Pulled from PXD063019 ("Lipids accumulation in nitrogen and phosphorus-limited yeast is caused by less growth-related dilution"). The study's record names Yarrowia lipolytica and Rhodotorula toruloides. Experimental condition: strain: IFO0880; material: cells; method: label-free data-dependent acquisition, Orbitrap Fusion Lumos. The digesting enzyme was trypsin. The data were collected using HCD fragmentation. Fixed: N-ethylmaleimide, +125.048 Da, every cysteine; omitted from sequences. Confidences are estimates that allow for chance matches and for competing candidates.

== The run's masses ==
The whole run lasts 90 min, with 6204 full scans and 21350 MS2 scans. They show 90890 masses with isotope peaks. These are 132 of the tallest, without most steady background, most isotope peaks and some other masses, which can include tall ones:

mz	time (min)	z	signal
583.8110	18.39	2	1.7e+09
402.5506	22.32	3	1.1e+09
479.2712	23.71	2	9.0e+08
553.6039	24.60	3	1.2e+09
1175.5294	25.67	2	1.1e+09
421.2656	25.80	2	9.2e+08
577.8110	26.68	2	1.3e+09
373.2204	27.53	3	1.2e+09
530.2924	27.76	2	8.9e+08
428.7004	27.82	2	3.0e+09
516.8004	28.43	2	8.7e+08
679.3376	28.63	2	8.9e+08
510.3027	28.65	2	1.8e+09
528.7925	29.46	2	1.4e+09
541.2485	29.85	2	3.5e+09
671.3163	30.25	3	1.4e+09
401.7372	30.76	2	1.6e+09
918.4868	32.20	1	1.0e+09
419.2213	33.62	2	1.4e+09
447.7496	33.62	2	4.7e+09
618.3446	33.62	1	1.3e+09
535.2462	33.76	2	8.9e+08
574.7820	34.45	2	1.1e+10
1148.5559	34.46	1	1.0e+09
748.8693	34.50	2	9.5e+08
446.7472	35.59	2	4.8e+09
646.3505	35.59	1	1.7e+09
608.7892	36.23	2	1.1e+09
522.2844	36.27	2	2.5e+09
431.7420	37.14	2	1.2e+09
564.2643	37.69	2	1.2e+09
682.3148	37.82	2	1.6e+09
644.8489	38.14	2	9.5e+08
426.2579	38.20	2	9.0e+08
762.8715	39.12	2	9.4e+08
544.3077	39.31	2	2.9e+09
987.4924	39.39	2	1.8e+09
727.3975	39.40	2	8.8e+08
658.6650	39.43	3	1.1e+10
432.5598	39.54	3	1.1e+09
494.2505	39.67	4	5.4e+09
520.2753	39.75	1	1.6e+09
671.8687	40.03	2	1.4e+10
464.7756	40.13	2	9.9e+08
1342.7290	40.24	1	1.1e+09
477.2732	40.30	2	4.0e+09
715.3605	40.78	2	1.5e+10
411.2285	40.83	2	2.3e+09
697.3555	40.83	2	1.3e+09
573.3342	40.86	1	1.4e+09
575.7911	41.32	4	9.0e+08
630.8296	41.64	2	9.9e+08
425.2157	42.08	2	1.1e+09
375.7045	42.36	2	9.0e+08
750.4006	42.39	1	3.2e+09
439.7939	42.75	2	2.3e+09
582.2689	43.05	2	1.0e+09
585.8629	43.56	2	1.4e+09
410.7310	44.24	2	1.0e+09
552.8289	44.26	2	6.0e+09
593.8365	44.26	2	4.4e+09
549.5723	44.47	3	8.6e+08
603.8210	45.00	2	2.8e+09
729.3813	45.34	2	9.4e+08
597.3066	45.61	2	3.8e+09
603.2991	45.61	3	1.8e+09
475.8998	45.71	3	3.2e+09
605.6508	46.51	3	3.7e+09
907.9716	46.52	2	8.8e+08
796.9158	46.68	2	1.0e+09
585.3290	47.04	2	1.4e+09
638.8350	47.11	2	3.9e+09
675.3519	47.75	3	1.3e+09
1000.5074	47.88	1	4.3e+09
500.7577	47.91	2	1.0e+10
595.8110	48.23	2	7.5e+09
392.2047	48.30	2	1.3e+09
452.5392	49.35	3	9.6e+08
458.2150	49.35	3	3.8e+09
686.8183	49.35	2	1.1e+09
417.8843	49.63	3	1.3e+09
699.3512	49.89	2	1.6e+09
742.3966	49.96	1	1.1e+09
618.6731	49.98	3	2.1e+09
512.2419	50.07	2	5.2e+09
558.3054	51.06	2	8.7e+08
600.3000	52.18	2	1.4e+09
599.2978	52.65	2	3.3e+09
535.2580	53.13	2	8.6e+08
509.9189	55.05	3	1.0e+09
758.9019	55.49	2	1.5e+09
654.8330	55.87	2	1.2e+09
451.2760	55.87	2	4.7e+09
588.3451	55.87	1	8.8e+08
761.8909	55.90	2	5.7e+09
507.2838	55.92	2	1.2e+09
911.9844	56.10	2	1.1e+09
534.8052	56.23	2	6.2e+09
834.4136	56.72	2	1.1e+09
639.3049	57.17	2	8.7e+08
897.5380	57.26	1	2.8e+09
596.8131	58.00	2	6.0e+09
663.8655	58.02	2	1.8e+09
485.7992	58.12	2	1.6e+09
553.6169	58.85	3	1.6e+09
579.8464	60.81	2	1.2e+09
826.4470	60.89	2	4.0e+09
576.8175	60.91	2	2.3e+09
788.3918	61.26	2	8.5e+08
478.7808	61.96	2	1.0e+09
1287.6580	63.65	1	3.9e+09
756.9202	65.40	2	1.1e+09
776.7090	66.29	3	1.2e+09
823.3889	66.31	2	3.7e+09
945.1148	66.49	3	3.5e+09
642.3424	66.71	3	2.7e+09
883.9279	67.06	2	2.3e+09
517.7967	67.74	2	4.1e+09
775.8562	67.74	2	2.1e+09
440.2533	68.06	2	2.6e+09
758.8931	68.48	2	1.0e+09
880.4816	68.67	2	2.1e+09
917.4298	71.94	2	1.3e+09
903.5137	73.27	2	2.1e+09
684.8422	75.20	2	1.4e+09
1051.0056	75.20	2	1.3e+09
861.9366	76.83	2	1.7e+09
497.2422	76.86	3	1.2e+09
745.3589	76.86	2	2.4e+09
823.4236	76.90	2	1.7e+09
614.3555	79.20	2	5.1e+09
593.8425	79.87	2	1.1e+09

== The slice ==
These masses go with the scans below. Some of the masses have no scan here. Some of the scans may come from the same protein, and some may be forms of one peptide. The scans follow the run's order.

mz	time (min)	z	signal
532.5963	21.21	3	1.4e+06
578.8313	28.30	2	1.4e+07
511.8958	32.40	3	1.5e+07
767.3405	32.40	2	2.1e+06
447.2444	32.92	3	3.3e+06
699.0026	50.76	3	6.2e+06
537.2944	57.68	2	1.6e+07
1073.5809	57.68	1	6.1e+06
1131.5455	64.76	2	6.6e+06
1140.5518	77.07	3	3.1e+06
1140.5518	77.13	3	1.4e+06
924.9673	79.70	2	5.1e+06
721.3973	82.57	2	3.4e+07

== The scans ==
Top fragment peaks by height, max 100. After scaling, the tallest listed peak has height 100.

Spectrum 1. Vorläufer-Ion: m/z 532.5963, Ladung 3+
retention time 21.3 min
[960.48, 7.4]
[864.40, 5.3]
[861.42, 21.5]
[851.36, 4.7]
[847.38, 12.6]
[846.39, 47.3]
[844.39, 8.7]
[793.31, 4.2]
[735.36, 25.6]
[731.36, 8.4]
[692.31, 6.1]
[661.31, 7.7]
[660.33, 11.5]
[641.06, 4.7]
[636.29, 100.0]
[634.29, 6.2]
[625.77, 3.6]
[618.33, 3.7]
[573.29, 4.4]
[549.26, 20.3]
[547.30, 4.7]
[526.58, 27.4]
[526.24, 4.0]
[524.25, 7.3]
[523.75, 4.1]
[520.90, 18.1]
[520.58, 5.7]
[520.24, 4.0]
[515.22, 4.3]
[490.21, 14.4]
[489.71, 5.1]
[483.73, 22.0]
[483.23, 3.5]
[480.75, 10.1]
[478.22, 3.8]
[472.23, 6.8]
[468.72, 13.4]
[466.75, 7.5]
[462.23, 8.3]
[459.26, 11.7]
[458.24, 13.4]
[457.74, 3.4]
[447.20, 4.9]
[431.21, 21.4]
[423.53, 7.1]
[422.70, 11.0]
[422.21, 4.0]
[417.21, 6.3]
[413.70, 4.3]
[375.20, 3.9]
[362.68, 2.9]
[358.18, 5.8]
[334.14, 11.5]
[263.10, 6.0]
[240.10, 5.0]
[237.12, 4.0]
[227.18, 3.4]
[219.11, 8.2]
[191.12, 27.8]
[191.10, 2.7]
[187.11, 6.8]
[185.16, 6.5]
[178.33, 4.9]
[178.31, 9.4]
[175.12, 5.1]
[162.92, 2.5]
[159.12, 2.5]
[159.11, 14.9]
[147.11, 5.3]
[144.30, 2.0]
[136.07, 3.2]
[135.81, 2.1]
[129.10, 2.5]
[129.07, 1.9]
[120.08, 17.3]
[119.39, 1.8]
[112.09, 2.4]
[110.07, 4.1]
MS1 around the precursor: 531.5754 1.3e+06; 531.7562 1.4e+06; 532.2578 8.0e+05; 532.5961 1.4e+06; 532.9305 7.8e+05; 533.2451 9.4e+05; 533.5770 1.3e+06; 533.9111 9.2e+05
Sequence: RKFDANEVSSSAER (confidence 99%)
Protein: Ribosome biogenesis regulatory protein (RHTO0S_03e02102g, A0A061AKH4)
Annotation:
- 175.12: y1
- 375.20: y3
- 462.23: y4
- 549.26: y5
- 636.29: y6
- 735.36: y7
- 864.40: y8
- 547.30: b4
- 618.33: b5
- 861.42: b7
- 431.21: b7^2
- 960.48: b8
- 480.75: b8^2
- 846.39: y8-18
- 847.38: y8-17
- 844.39: b7-17
- 422.21: b7-18^2
- 422.70: b7-17^2
- 472.23: b8-17^2
- 159.11: int VS-28
- 187.11: int VS
- 263.10: int FD
- 334.14: int FDA
- 112.09: R-17 immonium
- 120.08: F immonium

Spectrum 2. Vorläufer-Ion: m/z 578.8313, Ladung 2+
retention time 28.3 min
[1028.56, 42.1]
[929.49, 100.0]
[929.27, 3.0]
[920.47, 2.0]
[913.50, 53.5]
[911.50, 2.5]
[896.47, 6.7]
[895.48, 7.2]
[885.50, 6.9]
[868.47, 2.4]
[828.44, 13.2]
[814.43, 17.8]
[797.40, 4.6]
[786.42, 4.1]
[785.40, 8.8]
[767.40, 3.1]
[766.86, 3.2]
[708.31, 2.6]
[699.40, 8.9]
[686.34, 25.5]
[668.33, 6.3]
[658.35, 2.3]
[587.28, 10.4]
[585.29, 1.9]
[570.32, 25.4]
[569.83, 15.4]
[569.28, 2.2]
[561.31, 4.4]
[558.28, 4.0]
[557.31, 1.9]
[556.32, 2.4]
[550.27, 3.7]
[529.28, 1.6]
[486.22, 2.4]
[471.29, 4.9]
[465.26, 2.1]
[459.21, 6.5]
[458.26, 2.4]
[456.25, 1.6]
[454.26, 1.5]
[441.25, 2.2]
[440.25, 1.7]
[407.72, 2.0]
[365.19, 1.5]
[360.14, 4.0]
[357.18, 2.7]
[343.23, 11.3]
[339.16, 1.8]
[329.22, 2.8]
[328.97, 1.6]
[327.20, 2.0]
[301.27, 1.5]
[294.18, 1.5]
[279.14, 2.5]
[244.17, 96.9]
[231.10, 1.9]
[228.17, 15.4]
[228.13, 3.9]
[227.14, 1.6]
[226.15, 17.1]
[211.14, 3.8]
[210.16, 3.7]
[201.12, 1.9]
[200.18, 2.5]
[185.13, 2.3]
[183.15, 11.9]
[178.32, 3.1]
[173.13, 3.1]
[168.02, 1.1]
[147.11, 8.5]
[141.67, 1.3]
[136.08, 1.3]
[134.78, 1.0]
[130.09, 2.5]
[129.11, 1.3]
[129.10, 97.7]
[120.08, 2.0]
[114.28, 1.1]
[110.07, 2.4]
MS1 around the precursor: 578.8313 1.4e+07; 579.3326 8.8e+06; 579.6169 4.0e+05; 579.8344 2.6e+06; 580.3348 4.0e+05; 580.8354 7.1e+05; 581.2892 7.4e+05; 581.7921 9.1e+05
Sequence: KVTEEVQVPK (confidence 99%)
Protein: K Homology domain-containing protein (AAT19DRAFT_13109, A0A2T0ADL2)
Annotation:
- 147.11: y1
- 244.17: y2
- 343.23: y3
- 471.29: y4
- 699.40: y6
- 828.44: y7
- 929.49: y8
- 1028.56: y9
- 228.17: b2
- 329.22: b3
- 458.26: b4
- 814.43: b7
- 407.72: b7^2
- 913.50: b8
- 129.10: y1-18
- 130.09: y1-17
- 226.15: y2-18
- 227.14: y2-17
- 454.26: y4-17
- 456.25: y8-18^2
- 210.16: b2-18
- 211.14: b2-17
- 440.25: b4-18
- 797.40: b7-17
- 895.48: b8-18
- 896.47: b8-17
- 200.18: a2
- 885.50: a8
- 569.83: precursor-18^2
- 570.32: precursor-17^2
- 173.13: int VT-28
- 201.12: int VT
- 228.13: int VQ
- 231.10: int TE
- 327.20: int VQV
- 339.16: int EVQ-18
- 357.18: int EVQ
- 360.14: int TEE
- 459.21: int VTEE
- 486.22: int EEVQ

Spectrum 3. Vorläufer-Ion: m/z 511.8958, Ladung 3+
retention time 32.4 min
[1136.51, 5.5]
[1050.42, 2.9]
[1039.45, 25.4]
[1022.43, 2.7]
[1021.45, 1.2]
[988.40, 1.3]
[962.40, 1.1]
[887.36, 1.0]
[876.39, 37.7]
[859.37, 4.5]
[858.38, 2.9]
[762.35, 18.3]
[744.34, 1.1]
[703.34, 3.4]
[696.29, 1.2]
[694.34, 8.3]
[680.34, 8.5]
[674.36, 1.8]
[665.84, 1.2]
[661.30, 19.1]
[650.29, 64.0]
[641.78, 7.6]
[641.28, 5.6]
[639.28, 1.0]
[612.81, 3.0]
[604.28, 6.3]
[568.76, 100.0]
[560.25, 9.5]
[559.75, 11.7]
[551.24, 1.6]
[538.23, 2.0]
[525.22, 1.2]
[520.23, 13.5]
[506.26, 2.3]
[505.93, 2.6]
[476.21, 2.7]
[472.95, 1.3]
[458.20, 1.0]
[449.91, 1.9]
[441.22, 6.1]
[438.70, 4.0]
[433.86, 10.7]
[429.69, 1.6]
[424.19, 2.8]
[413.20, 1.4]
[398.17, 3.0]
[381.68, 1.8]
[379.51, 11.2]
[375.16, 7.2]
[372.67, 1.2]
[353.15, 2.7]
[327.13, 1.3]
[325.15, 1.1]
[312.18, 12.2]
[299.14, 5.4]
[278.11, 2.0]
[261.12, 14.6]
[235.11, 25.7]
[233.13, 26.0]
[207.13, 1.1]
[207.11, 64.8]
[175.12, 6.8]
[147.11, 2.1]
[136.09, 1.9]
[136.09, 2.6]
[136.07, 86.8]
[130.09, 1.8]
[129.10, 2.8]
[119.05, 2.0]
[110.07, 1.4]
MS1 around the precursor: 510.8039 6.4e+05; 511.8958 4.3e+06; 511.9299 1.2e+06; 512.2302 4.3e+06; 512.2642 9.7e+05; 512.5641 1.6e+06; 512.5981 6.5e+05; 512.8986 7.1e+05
Sequence: AYYPYNTGYEHR (confidence 99%)
Protein: Protein kinase C-terminal domain-containing protein (AAT19DRAFT_10980, A0A2S9ZYL5)
Annotation:
- 175.12: y1
- 312.18: y2
- 441.22: y3
- 604.28: y4
- 661.30: y5
- 762.35: y6
- 381.68: y6^2
- 876.39: y7
- 438.70: y7^2
- 1039.45: y8
- 520.23: y8^2
- 1136.51: y9
- 568.76: y9^2
- 379.51: y9^3
- 650.29: y10^2
- 433.86: y10^3
- 235.11: b2
- 398.17: b3
- 744.34: y6-18
- 372.67: y6-18^2
- 858.38: y7-18
- 859.37: y7-17
- 429.69: y7-18^2
- 1021.45: y8-18
- 1022.43: y8-17
- 559.75: y9-18^2
- 560.25: y9-17^2
- 641.28: y10-18^2
- 641.78: y10-17^2
- 207.11: a2
- 233.13: int YP-28
- 261.12: int YP
- 278.11: int YN
- 299.14: int YY-28
- 327.13: int YY
- 375.16: int PYN
- 424.19: int YYP
- 476.21: int PYNT
- 538.23: int YPYN
- 696.29: int PYNTGY
- 110.07: H immonium
- 136.07: Y immonium

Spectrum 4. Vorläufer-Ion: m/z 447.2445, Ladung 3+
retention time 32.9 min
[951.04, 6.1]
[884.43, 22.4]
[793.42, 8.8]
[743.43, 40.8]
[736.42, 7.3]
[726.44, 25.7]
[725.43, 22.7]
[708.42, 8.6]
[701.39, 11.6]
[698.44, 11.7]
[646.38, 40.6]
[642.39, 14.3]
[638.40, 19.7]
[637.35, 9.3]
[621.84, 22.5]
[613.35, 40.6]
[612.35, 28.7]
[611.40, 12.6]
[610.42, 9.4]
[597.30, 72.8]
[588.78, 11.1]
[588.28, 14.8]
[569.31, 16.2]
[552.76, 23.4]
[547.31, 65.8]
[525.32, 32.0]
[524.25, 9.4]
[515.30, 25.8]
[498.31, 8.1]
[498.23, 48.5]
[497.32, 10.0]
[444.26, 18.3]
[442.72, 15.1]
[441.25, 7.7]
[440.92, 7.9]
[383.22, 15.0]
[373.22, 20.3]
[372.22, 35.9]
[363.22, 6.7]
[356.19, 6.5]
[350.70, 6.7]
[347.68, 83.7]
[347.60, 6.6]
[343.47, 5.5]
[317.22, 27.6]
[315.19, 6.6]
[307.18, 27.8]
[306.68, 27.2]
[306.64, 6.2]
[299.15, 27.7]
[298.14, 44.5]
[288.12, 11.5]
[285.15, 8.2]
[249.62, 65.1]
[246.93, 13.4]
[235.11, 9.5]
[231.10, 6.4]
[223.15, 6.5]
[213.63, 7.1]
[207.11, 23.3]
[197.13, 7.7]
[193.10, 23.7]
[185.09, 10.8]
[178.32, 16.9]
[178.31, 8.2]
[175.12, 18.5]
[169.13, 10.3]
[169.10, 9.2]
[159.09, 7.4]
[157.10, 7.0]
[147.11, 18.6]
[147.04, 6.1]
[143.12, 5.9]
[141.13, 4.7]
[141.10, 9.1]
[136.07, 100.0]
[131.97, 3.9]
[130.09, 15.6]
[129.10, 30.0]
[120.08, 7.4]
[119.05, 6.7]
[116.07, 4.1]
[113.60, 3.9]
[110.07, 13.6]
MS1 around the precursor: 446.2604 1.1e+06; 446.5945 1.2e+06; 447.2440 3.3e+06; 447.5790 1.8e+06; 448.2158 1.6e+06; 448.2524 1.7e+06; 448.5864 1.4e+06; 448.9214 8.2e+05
Sequence: PERDVPVTEGLK (confidence 99%)
Protein: Putative ribosomal protein (FGENESH: predicted gene_10.2, A0A0K3CI39)
Annotation:
- 147.11: y1
- 317.22: y3
- 547.31: y5
- 646.38: y6
- 743.43: y7
- 372.22: y7^2
- 621.84: y11^2
- 498.23: b4
- 249.62: b4^2
- 597.30: b5
- 299.15: b5^2
- 347.68: b6^2
- 793.42: b7
- 129.10: y1-18
- 130.09: y1-17
- 725.43: y7-18
- 363.22: y7-18^2
- 441.25: precursor-18^3
- 288.12: int TEG

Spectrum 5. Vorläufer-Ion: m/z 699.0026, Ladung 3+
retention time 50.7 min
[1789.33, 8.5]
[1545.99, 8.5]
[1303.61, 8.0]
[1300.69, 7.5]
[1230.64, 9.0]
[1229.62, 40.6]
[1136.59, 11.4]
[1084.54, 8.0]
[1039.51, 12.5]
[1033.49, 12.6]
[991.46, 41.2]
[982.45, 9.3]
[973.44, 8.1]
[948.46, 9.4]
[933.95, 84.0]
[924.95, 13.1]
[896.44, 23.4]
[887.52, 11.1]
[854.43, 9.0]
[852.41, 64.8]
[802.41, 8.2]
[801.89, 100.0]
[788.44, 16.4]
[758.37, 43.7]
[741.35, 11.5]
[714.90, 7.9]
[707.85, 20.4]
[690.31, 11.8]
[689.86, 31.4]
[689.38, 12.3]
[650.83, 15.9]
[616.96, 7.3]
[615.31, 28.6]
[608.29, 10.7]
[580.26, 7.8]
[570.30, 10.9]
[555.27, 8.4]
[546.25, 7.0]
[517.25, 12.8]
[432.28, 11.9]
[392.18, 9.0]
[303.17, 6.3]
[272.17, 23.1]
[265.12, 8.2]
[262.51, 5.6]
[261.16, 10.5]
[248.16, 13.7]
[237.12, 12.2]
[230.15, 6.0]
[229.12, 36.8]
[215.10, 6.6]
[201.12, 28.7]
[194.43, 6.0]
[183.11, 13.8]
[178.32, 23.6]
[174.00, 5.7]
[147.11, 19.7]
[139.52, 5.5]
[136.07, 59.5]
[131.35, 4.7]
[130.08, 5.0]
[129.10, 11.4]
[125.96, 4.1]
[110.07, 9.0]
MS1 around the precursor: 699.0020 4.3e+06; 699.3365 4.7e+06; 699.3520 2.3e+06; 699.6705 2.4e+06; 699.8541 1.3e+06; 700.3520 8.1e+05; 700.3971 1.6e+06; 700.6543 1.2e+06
Sequence: LDYTSTNAPVHGYEDALTK (confidence 99%)
Protein: BY PROTMAP: gi|472584465|gb|EMS22059.1| apoptosis regulator [Rhodosporidium toruloides NP11] gi|647395195|emb|CDR36437.1| RHTO0S02e02102g1_1 [Rhodosporidium toruloides] (FGENESH: predicted gene_17.145, A0A0K3CVT2)
Annotation:
- 147.11: y1
- 248.16: y2
- 432.28: y4
- 896.44: y8
- 1033.49: y9
- 517.25: y9^2
- 1229.62: y11
- 615.31: y11^2
- 650.83: y12^2
- 707.85: y13^2
- 758.37: y14^2
- 801.89: y15^2
- 852.41: y16^2
- 933.95: y17^2
- 991.46: y18^2
- 229.12: b2
- 392.18: b3
- 580.26: b5
- 129.10: y1-18
- 130.08: y1-17
- 230.15: y2-18
- 982.45: y18-18^2
- 201.12: a2
- 237.12: int YT-28
- 265.12: int YT
- 110.07: H immonium
- 136.07: Y immonium

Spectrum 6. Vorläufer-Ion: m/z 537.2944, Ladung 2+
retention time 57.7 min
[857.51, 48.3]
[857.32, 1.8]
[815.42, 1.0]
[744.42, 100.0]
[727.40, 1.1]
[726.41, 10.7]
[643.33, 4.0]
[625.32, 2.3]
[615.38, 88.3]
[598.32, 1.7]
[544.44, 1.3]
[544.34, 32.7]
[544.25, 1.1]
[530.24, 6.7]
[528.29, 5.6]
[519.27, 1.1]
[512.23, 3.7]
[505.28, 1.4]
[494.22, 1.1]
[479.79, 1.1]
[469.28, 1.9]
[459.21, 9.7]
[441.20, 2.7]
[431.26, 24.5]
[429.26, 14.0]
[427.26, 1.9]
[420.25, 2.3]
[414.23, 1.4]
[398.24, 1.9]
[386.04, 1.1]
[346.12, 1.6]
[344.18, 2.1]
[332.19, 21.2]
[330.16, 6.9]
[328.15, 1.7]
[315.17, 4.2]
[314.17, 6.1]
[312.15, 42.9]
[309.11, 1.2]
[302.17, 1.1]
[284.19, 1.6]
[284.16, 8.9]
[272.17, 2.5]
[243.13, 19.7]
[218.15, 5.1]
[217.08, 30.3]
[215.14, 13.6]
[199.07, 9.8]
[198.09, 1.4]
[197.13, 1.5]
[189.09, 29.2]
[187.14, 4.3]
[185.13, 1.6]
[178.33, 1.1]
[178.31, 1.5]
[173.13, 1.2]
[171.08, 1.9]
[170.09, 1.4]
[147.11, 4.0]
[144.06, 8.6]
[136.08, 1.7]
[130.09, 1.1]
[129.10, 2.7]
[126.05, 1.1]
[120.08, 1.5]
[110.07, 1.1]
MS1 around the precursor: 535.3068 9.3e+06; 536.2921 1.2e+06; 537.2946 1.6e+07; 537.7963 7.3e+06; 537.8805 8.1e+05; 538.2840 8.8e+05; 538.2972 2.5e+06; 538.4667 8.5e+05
Sequence: DTLEALVNAK (confidence 99%)
Protein: Putative ribosomal protein (FGENESH: predicted gene_10.2, A0A0K3CI39)
Annotation:
- 147.11: y1
- 218.15: y2
- 332.19: y3
- 431.26: y4
- 544.34: y5
- 615.38: y6
- 744.42: y7
- 857.51: y8
- 429.26: y8^2
- 217.08: b2
- 330.16: b3
- 459.21: b4
- 530.24: b5
- 643.33: b6
- 129.10: y1-18
- 130.09: y1-17
- 315.17: y3-17
- 414.23: y4-17
- 726.41: y7-18
- 727.40: y7-17
- 420.25: y8-18^2
- 199.07: b2-18
- 312.15: b3-18
- 441.20: b4-18
- 512.23: b5-18
- 625.32: b6-18
- 189.09: a2
- 302.17: a3
- 528.29: precursor-18^2
- 185.13: int AL
- 187.14: int TL-28
- 197.13: int TL-18
- 215.14: int TL
- 243.13: int LE
- 284.19: int ALV
- 314.17: int LEA
- 344.18: int TLE
- 398.24: int ALVN
- 427.26: int LEAL

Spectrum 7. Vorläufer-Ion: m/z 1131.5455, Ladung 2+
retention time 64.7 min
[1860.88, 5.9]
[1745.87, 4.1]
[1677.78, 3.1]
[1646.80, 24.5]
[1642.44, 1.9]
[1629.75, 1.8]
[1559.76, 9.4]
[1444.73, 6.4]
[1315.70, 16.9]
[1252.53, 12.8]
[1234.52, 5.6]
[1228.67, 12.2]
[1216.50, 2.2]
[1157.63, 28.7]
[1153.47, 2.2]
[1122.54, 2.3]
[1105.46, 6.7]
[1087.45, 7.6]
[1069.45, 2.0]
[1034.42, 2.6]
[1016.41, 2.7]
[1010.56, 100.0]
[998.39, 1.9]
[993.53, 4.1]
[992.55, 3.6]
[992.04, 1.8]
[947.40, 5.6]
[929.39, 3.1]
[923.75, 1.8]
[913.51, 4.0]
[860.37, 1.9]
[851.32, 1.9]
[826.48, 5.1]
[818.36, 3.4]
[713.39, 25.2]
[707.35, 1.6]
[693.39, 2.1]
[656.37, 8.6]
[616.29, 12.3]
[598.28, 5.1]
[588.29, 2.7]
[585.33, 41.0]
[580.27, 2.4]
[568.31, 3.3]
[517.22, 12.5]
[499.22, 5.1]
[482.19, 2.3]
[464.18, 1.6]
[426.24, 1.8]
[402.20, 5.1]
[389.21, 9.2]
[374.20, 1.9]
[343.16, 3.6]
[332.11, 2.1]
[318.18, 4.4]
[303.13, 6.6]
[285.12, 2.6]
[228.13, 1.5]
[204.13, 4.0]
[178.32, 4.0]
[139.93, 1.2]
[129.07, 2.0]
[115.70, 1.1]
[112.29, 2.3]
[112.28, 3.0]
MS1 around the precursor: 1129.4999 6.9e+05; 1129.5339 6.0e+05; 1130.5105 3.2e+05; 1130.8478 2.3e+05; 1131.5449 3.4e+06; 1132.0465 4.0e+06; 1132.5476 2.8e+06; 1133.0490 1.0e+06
Sequence: SSQVDVSDESAFPSLGAPVANGK (confidence 99%)
Protein: K Homology domain-containing protein (AAT19DRAFT_13109, A0A2T0ADL2)
Annotation:
- 204.13: y2
- 318.18: y3
- 389.21: y4
- 585.33: y6
- 656.37: y7
- 713.39: y8
- 826.48: y9
- 913.51: y10
- 1010.56: y11
- 1157.63: y12
- 1228.67: y13
- 1315.70: y14
- 1444.73: y15
- 1559.76: y16
- 1646.80: y17
- 1745.87: y18
- 1860.88: y19
- 303.13: b3
- 402.20: b4
- 517.22: b5
- 616.29: b6
- 818.36: b8
- 947.40: b9
- 1105.46: b11
- 1252.53: b12
- 568.31: y6-17
- 992.55: y11-18
- 993.53: y11-17
- 285.12: b3-18
- 499.22: b5-18
- 598.28: b6-18
- 929.39: b9-18
- 1016.41: b10-18
- 1087.45: b11-18
- 1234.52: b12-18
- 374.20: a4
- 588.29: a6
- 1122.54: precursor-18^2
- 129.07: int GA
- 228.13: int QV
- 332.11: int SDE
- 343.16: int QVD

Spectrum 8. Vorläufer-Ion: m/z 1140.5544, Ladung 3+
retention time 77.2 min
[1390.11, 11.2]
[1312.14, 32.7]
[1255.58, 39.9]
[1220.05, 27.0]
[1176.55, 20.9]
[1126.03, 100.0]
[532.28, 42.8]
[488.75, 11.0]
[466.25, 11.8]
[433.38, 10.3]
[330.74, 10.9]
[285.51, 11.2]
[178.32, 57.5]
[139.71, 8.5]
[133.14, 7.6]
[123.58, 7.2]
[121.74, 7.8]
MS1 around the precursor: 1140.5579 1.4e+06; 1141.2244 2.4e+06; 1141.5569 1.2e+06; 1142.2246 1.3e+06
Sequence: AQEAVQAVLASTPPPAVSHPYAGESAEWICSK (confidence 30%); AQEAVQAVLASTPPPAVSHPYAGESAEWLCSK (confidence 30%)
Protein: Putative ribosomal protein (FGENESH: predicted gene_10.2, A0A0K3CI39), if the peptide is right
Annotation under the best match:
- 1126.03: y20^2
- 1176.55: y21^2
- 1220.05: y22^2
- 1255.58: y23^2
- 1312.14: y24^2

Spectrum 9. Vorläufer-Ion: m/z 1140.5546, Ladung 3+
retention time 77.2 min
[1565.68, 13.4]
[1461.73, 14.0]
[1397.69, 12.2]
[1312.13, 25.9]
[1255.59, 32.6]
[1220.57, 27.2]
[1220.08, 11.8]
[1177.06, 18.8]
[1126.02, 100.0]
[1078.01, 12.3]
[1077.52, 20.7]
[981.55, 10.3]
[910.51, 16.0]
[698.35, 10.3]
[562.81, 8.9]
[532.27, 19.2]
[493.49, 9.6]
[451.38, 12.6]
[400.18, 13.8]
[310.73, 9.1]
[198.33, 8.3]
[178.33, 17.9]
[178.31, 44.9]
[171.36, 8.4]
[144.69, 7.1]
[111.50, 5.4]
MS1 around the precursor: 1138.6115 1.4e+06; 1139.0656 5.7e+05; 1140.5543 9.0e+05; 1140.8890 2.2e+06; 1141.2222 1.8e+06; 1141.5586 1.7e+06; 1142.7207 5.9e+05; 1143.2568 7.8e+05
Sequence: AQEAVQAVLASTPPPAVSHPYAGESAEWICSK (confidence 45%); AQEAVQAVLASTPPPAVSHPYAGESAEWLCSK (confidence 45%)
Protein: Putative ribosomal protein (FGENESH: predicted gene_10.2, A0A0K3CI39)
Annotation under the best match:
- 1565.68: y13
- 1077.52: y19^2
- 1126.02: y20^2
- 1220.08: y22^2
- 1255.59: y23^2
- 1312.13: y24^2
- 400.18: b4
- 698.35: b7
- 910.51: b9
- 981.55: b10
- 1220.57: y22^2 13C

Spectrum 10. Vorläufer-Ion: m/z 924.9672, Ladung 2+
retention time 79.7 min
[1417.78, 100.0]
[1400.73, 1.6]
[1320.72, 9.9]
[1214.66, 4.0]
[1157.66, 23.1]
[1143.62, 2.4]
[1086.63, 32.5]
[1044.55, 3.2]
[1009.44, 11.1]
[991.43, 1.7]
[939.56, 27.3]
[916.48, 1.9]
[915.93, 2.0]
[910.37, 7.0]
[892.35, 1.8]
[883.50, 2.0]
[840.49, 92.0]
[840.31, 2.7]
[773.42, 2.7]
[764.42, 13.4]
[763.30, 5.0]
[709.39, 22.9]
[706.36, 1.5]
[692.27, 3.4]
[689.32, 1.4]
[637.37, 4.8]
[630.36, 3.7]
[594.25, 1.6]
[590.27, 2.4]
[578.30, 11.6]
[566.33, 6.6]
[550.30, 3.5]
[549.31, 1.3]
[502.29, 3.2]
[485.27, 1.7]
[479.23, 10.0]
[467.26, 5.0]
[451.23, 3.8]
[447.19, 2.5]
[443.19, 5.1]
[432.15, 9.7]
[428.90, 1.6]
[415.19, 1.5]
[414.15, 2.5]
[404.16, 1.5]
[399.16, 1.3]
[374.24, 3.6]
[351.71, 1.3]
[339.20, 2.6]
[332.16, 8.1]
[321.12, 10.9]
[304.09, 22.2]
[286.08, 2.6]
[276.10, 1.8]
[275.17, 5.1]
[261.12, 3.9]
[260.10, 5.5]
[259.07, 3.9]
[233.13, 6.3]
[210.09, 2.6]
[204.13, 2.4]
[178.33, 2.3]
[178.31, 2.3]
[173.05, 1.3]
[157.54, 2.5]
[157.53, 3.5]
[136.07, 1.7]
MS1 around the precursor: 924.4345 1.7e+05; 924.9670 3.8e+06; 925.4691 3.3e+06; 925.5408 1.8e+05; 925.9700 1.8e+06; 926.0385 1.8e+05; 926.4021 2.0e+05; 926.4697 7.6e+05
Sequence: N[+0.9840]GMQPYAFVPLQQVAGK (confidence 99%)
Protein: Putative ribosomal protein (FGENESH: predicted gene_10.2, A0A0K3CI39)
Annotation:
- 204.13: y2
- 275.17: y3
- 374.24: y4
- 502.29: y5
- 630.36: y6
- 840.49: y8
- 939.56: y9
- 1086.63: y10
- 1157.66: y11
- 1320.72: y12
- 1417.78: y13
- 709.39: y13^2
- 773.42: y14^2
- 173.05: b2
- 304.09: b3
- 432.15: b4
- 692.27: b6
- 763.30: b7
- 910.37: b8
- 1009.44: b9
- 485.27: y5-17
- 286.08: b3-18
- 414.15: b4-18
- 991.43: b9-18
- 276.10: a3
- 404.16: a4
- 233.13: int PY-28
- 260.10: int MQ
- 261.12: int PY
- 332.16: int PYA
- 339.20: int PLQ
- 467.26: int PLQQ
- 479.23: int PYAF
- 566.33: int PLQQV
- 578.30: int PYAFV
- 637.37: int PLQQVA
- 136.07: Y immonium

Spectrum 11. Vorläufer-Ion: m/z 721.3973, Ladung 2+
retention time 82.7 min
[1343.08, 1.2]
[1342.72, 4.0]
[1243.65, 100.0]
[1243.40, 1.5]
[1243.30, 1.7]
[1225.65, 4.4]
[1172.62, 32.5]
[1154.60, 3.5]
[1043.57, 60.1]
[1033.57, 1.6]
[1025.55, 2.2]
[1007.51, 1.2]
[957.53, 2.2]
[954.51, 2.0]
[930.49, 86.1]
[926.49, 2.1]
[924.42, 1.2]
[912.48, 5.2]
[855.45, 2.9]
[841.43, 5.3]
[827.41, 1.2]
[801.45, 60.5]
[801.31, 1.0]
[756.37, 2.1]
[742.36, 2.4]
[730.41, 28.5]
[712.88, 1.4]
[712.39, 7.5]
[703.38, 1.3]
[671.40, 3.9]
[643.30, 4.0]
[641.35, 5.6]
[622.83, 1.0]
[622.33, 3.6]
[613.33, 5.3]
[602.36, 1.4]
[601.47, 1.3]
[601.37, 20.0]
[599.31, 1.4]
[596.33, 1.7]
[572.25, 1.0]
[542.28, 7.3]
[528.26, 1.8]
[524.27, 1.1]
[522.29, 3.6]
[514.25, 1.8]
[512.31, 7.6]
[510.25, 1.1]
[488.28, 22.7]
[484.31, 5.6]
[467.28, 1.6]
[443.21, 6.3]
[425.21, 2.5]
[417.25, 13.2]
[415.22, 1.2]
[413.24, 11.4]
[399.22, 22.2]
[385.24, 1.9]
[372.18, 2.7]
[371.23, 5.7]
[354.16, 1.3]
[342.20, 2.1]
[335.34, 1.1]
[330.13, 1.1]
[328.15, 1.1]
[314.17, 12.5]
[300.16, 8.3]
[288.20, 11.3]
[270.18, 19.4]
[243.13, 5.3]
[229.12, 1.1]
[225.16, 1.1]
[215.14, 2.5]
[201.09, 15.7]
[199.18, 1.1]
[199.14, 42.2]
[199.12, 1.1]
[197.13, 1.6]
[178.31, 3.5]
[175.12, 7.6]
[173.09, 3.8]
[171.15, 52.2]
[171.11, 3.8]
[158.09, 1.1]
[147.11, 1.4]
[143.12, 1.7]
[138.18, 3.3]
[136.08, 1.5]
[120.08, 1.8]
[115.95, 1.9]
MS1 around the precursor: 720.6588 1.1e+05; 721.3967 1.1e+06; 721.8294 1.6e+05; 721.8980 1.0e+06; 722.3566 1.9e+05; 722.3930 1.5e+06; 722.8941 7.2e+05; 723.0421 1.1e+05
Sequence: VVAELEAELAELR (confidence 99%)
Protein: K Homology domain-containing protein (AAT19DRAFT_13109, A0A2T0ADL2)
Annotation:
- 175.12: y1
- 288.20: y2
- 417.25: y3
- 488.28: y4
- 601.37: y5
- 730.41: y6
- 801.45: y7
- 930.49: y8
- 1043.57: y9
- 522.29: y9^2
- 1172.62: y10
- 1243.65: y11
- 622.33: y11^2
- 1342.72: y12
- 199.14: b2
- 270.18: b3
- 399.22: b4
- 512.31: b5
- 641.35: b6
- 712.39: b7
- 841.43: b8
- 954.51: b9
- 1025.55: b10
- 1154.60: b11
- 158.09: y1-17
- 912.48: y8-18
- 1225.65: y11-18
- 613.33: y11-18^2
- 171.15: a2
- 371.23: a4
- 484.31: a5
- 143.12: int VA-28
- 171.11: int VA
- 173.09: int AE-28
- 201.09: int AE
- 215.14: int EL-28
- 243.13: int EL
- 300.16: int VAE
- 314.17: int AEL
- 330.13: int EAE
- 354.16: int ELE-18
- 372.18: int ELE
- 413.24: int VAEL
- 443.21: int AELE

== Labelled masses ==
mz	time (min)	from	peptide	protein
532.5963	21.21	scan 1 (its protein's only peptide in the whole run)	RKFDANEVSSSAER	Ribosome biogenesis regulatory protein (A0A061AKH4) (rests on one peptide)
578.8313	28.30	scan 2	KVTEEVQVPK	K Homology domain-containing protein (A0A2T0ADL2)
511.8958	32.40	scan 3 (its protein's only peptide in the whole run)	AYYPYNTGYEHR	Protein kinase C-terminal domain-containing protein (A0A2S9ZYL5) (rests on one peptide)
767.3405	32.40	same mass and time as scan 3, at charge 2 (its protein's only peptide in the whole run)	AYYPYNTGYEHR	Protein kinase C-terminal domain-containing protein (A0A2S9ZYL5) (rests on one peptide)
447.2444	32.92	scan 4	PERDVPVTEGLK	Putative ribosomal protein (A0A0K3CI39)
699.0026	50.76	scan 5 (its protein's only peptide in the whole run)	LDYTSTNAPVHGYEDALTK	BY PROTMAP: gi|472584465|gb|EMS22059.1| apoptosis regulator [Rhodosporidium toruloides NP11] gi|647395195|emb|CDR36437.1| RHTO0S02e02102g1_1 [Rhodosporidium toruloides] (A0A0K3CVT2) (rests on one peptide)
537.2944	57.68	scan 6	DTLEALVNAK	Putative ribosomal protein (A0A0K3CI39)
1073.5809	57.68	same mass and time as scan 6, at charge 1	DTLEALVNAK	Putative ribosomal protein (A0A0K3CI39)
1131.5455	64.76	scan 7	SSQVDVSDESAFPSLGAPVANGK	K Homology domain-containing protein (A0A2T0ADL2)
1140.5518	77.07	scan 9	AQEAVQAVLASTPPPAVSHPYAGESAEWICSK (I or L uncertain)	Putative ribosomal protein (A0A0K3CI39)
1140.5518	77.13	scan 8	AQEAVQAVLASTPPPAVSHPYAGESAEWICSK (only a guess)	Putative ribosomal protein (A0A0K3CI39), if the peptide is right
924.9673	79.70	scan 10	N[+0.9840]GMQPYAFVPLQQVAGK	Putative ribosomal protein (A0A0K3CI39)
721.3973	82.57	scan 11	VVAELEAELAELR	K Homology domain-containing protein (A0A2T0ADL2)

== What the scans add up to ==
- Scans 2, 7 and 11: 3 peptides of K Homology domain-containing protein (AAT19DRAFT_13109, A0A2T0ADL2). These scans cover residues 66-88, 232-241 and 402-414 of its 1363 residues.
- Scans 4, 6, 9 and 10: 4 peptides of Putative ribosomal protein (FGENESH: predicted gene_10.2, A0A0K3CI39). These scans cover residues 167-198, 292-301, 1213-1224 and 1260-1276 of its 1298 residues. Scan 8 may belong here too.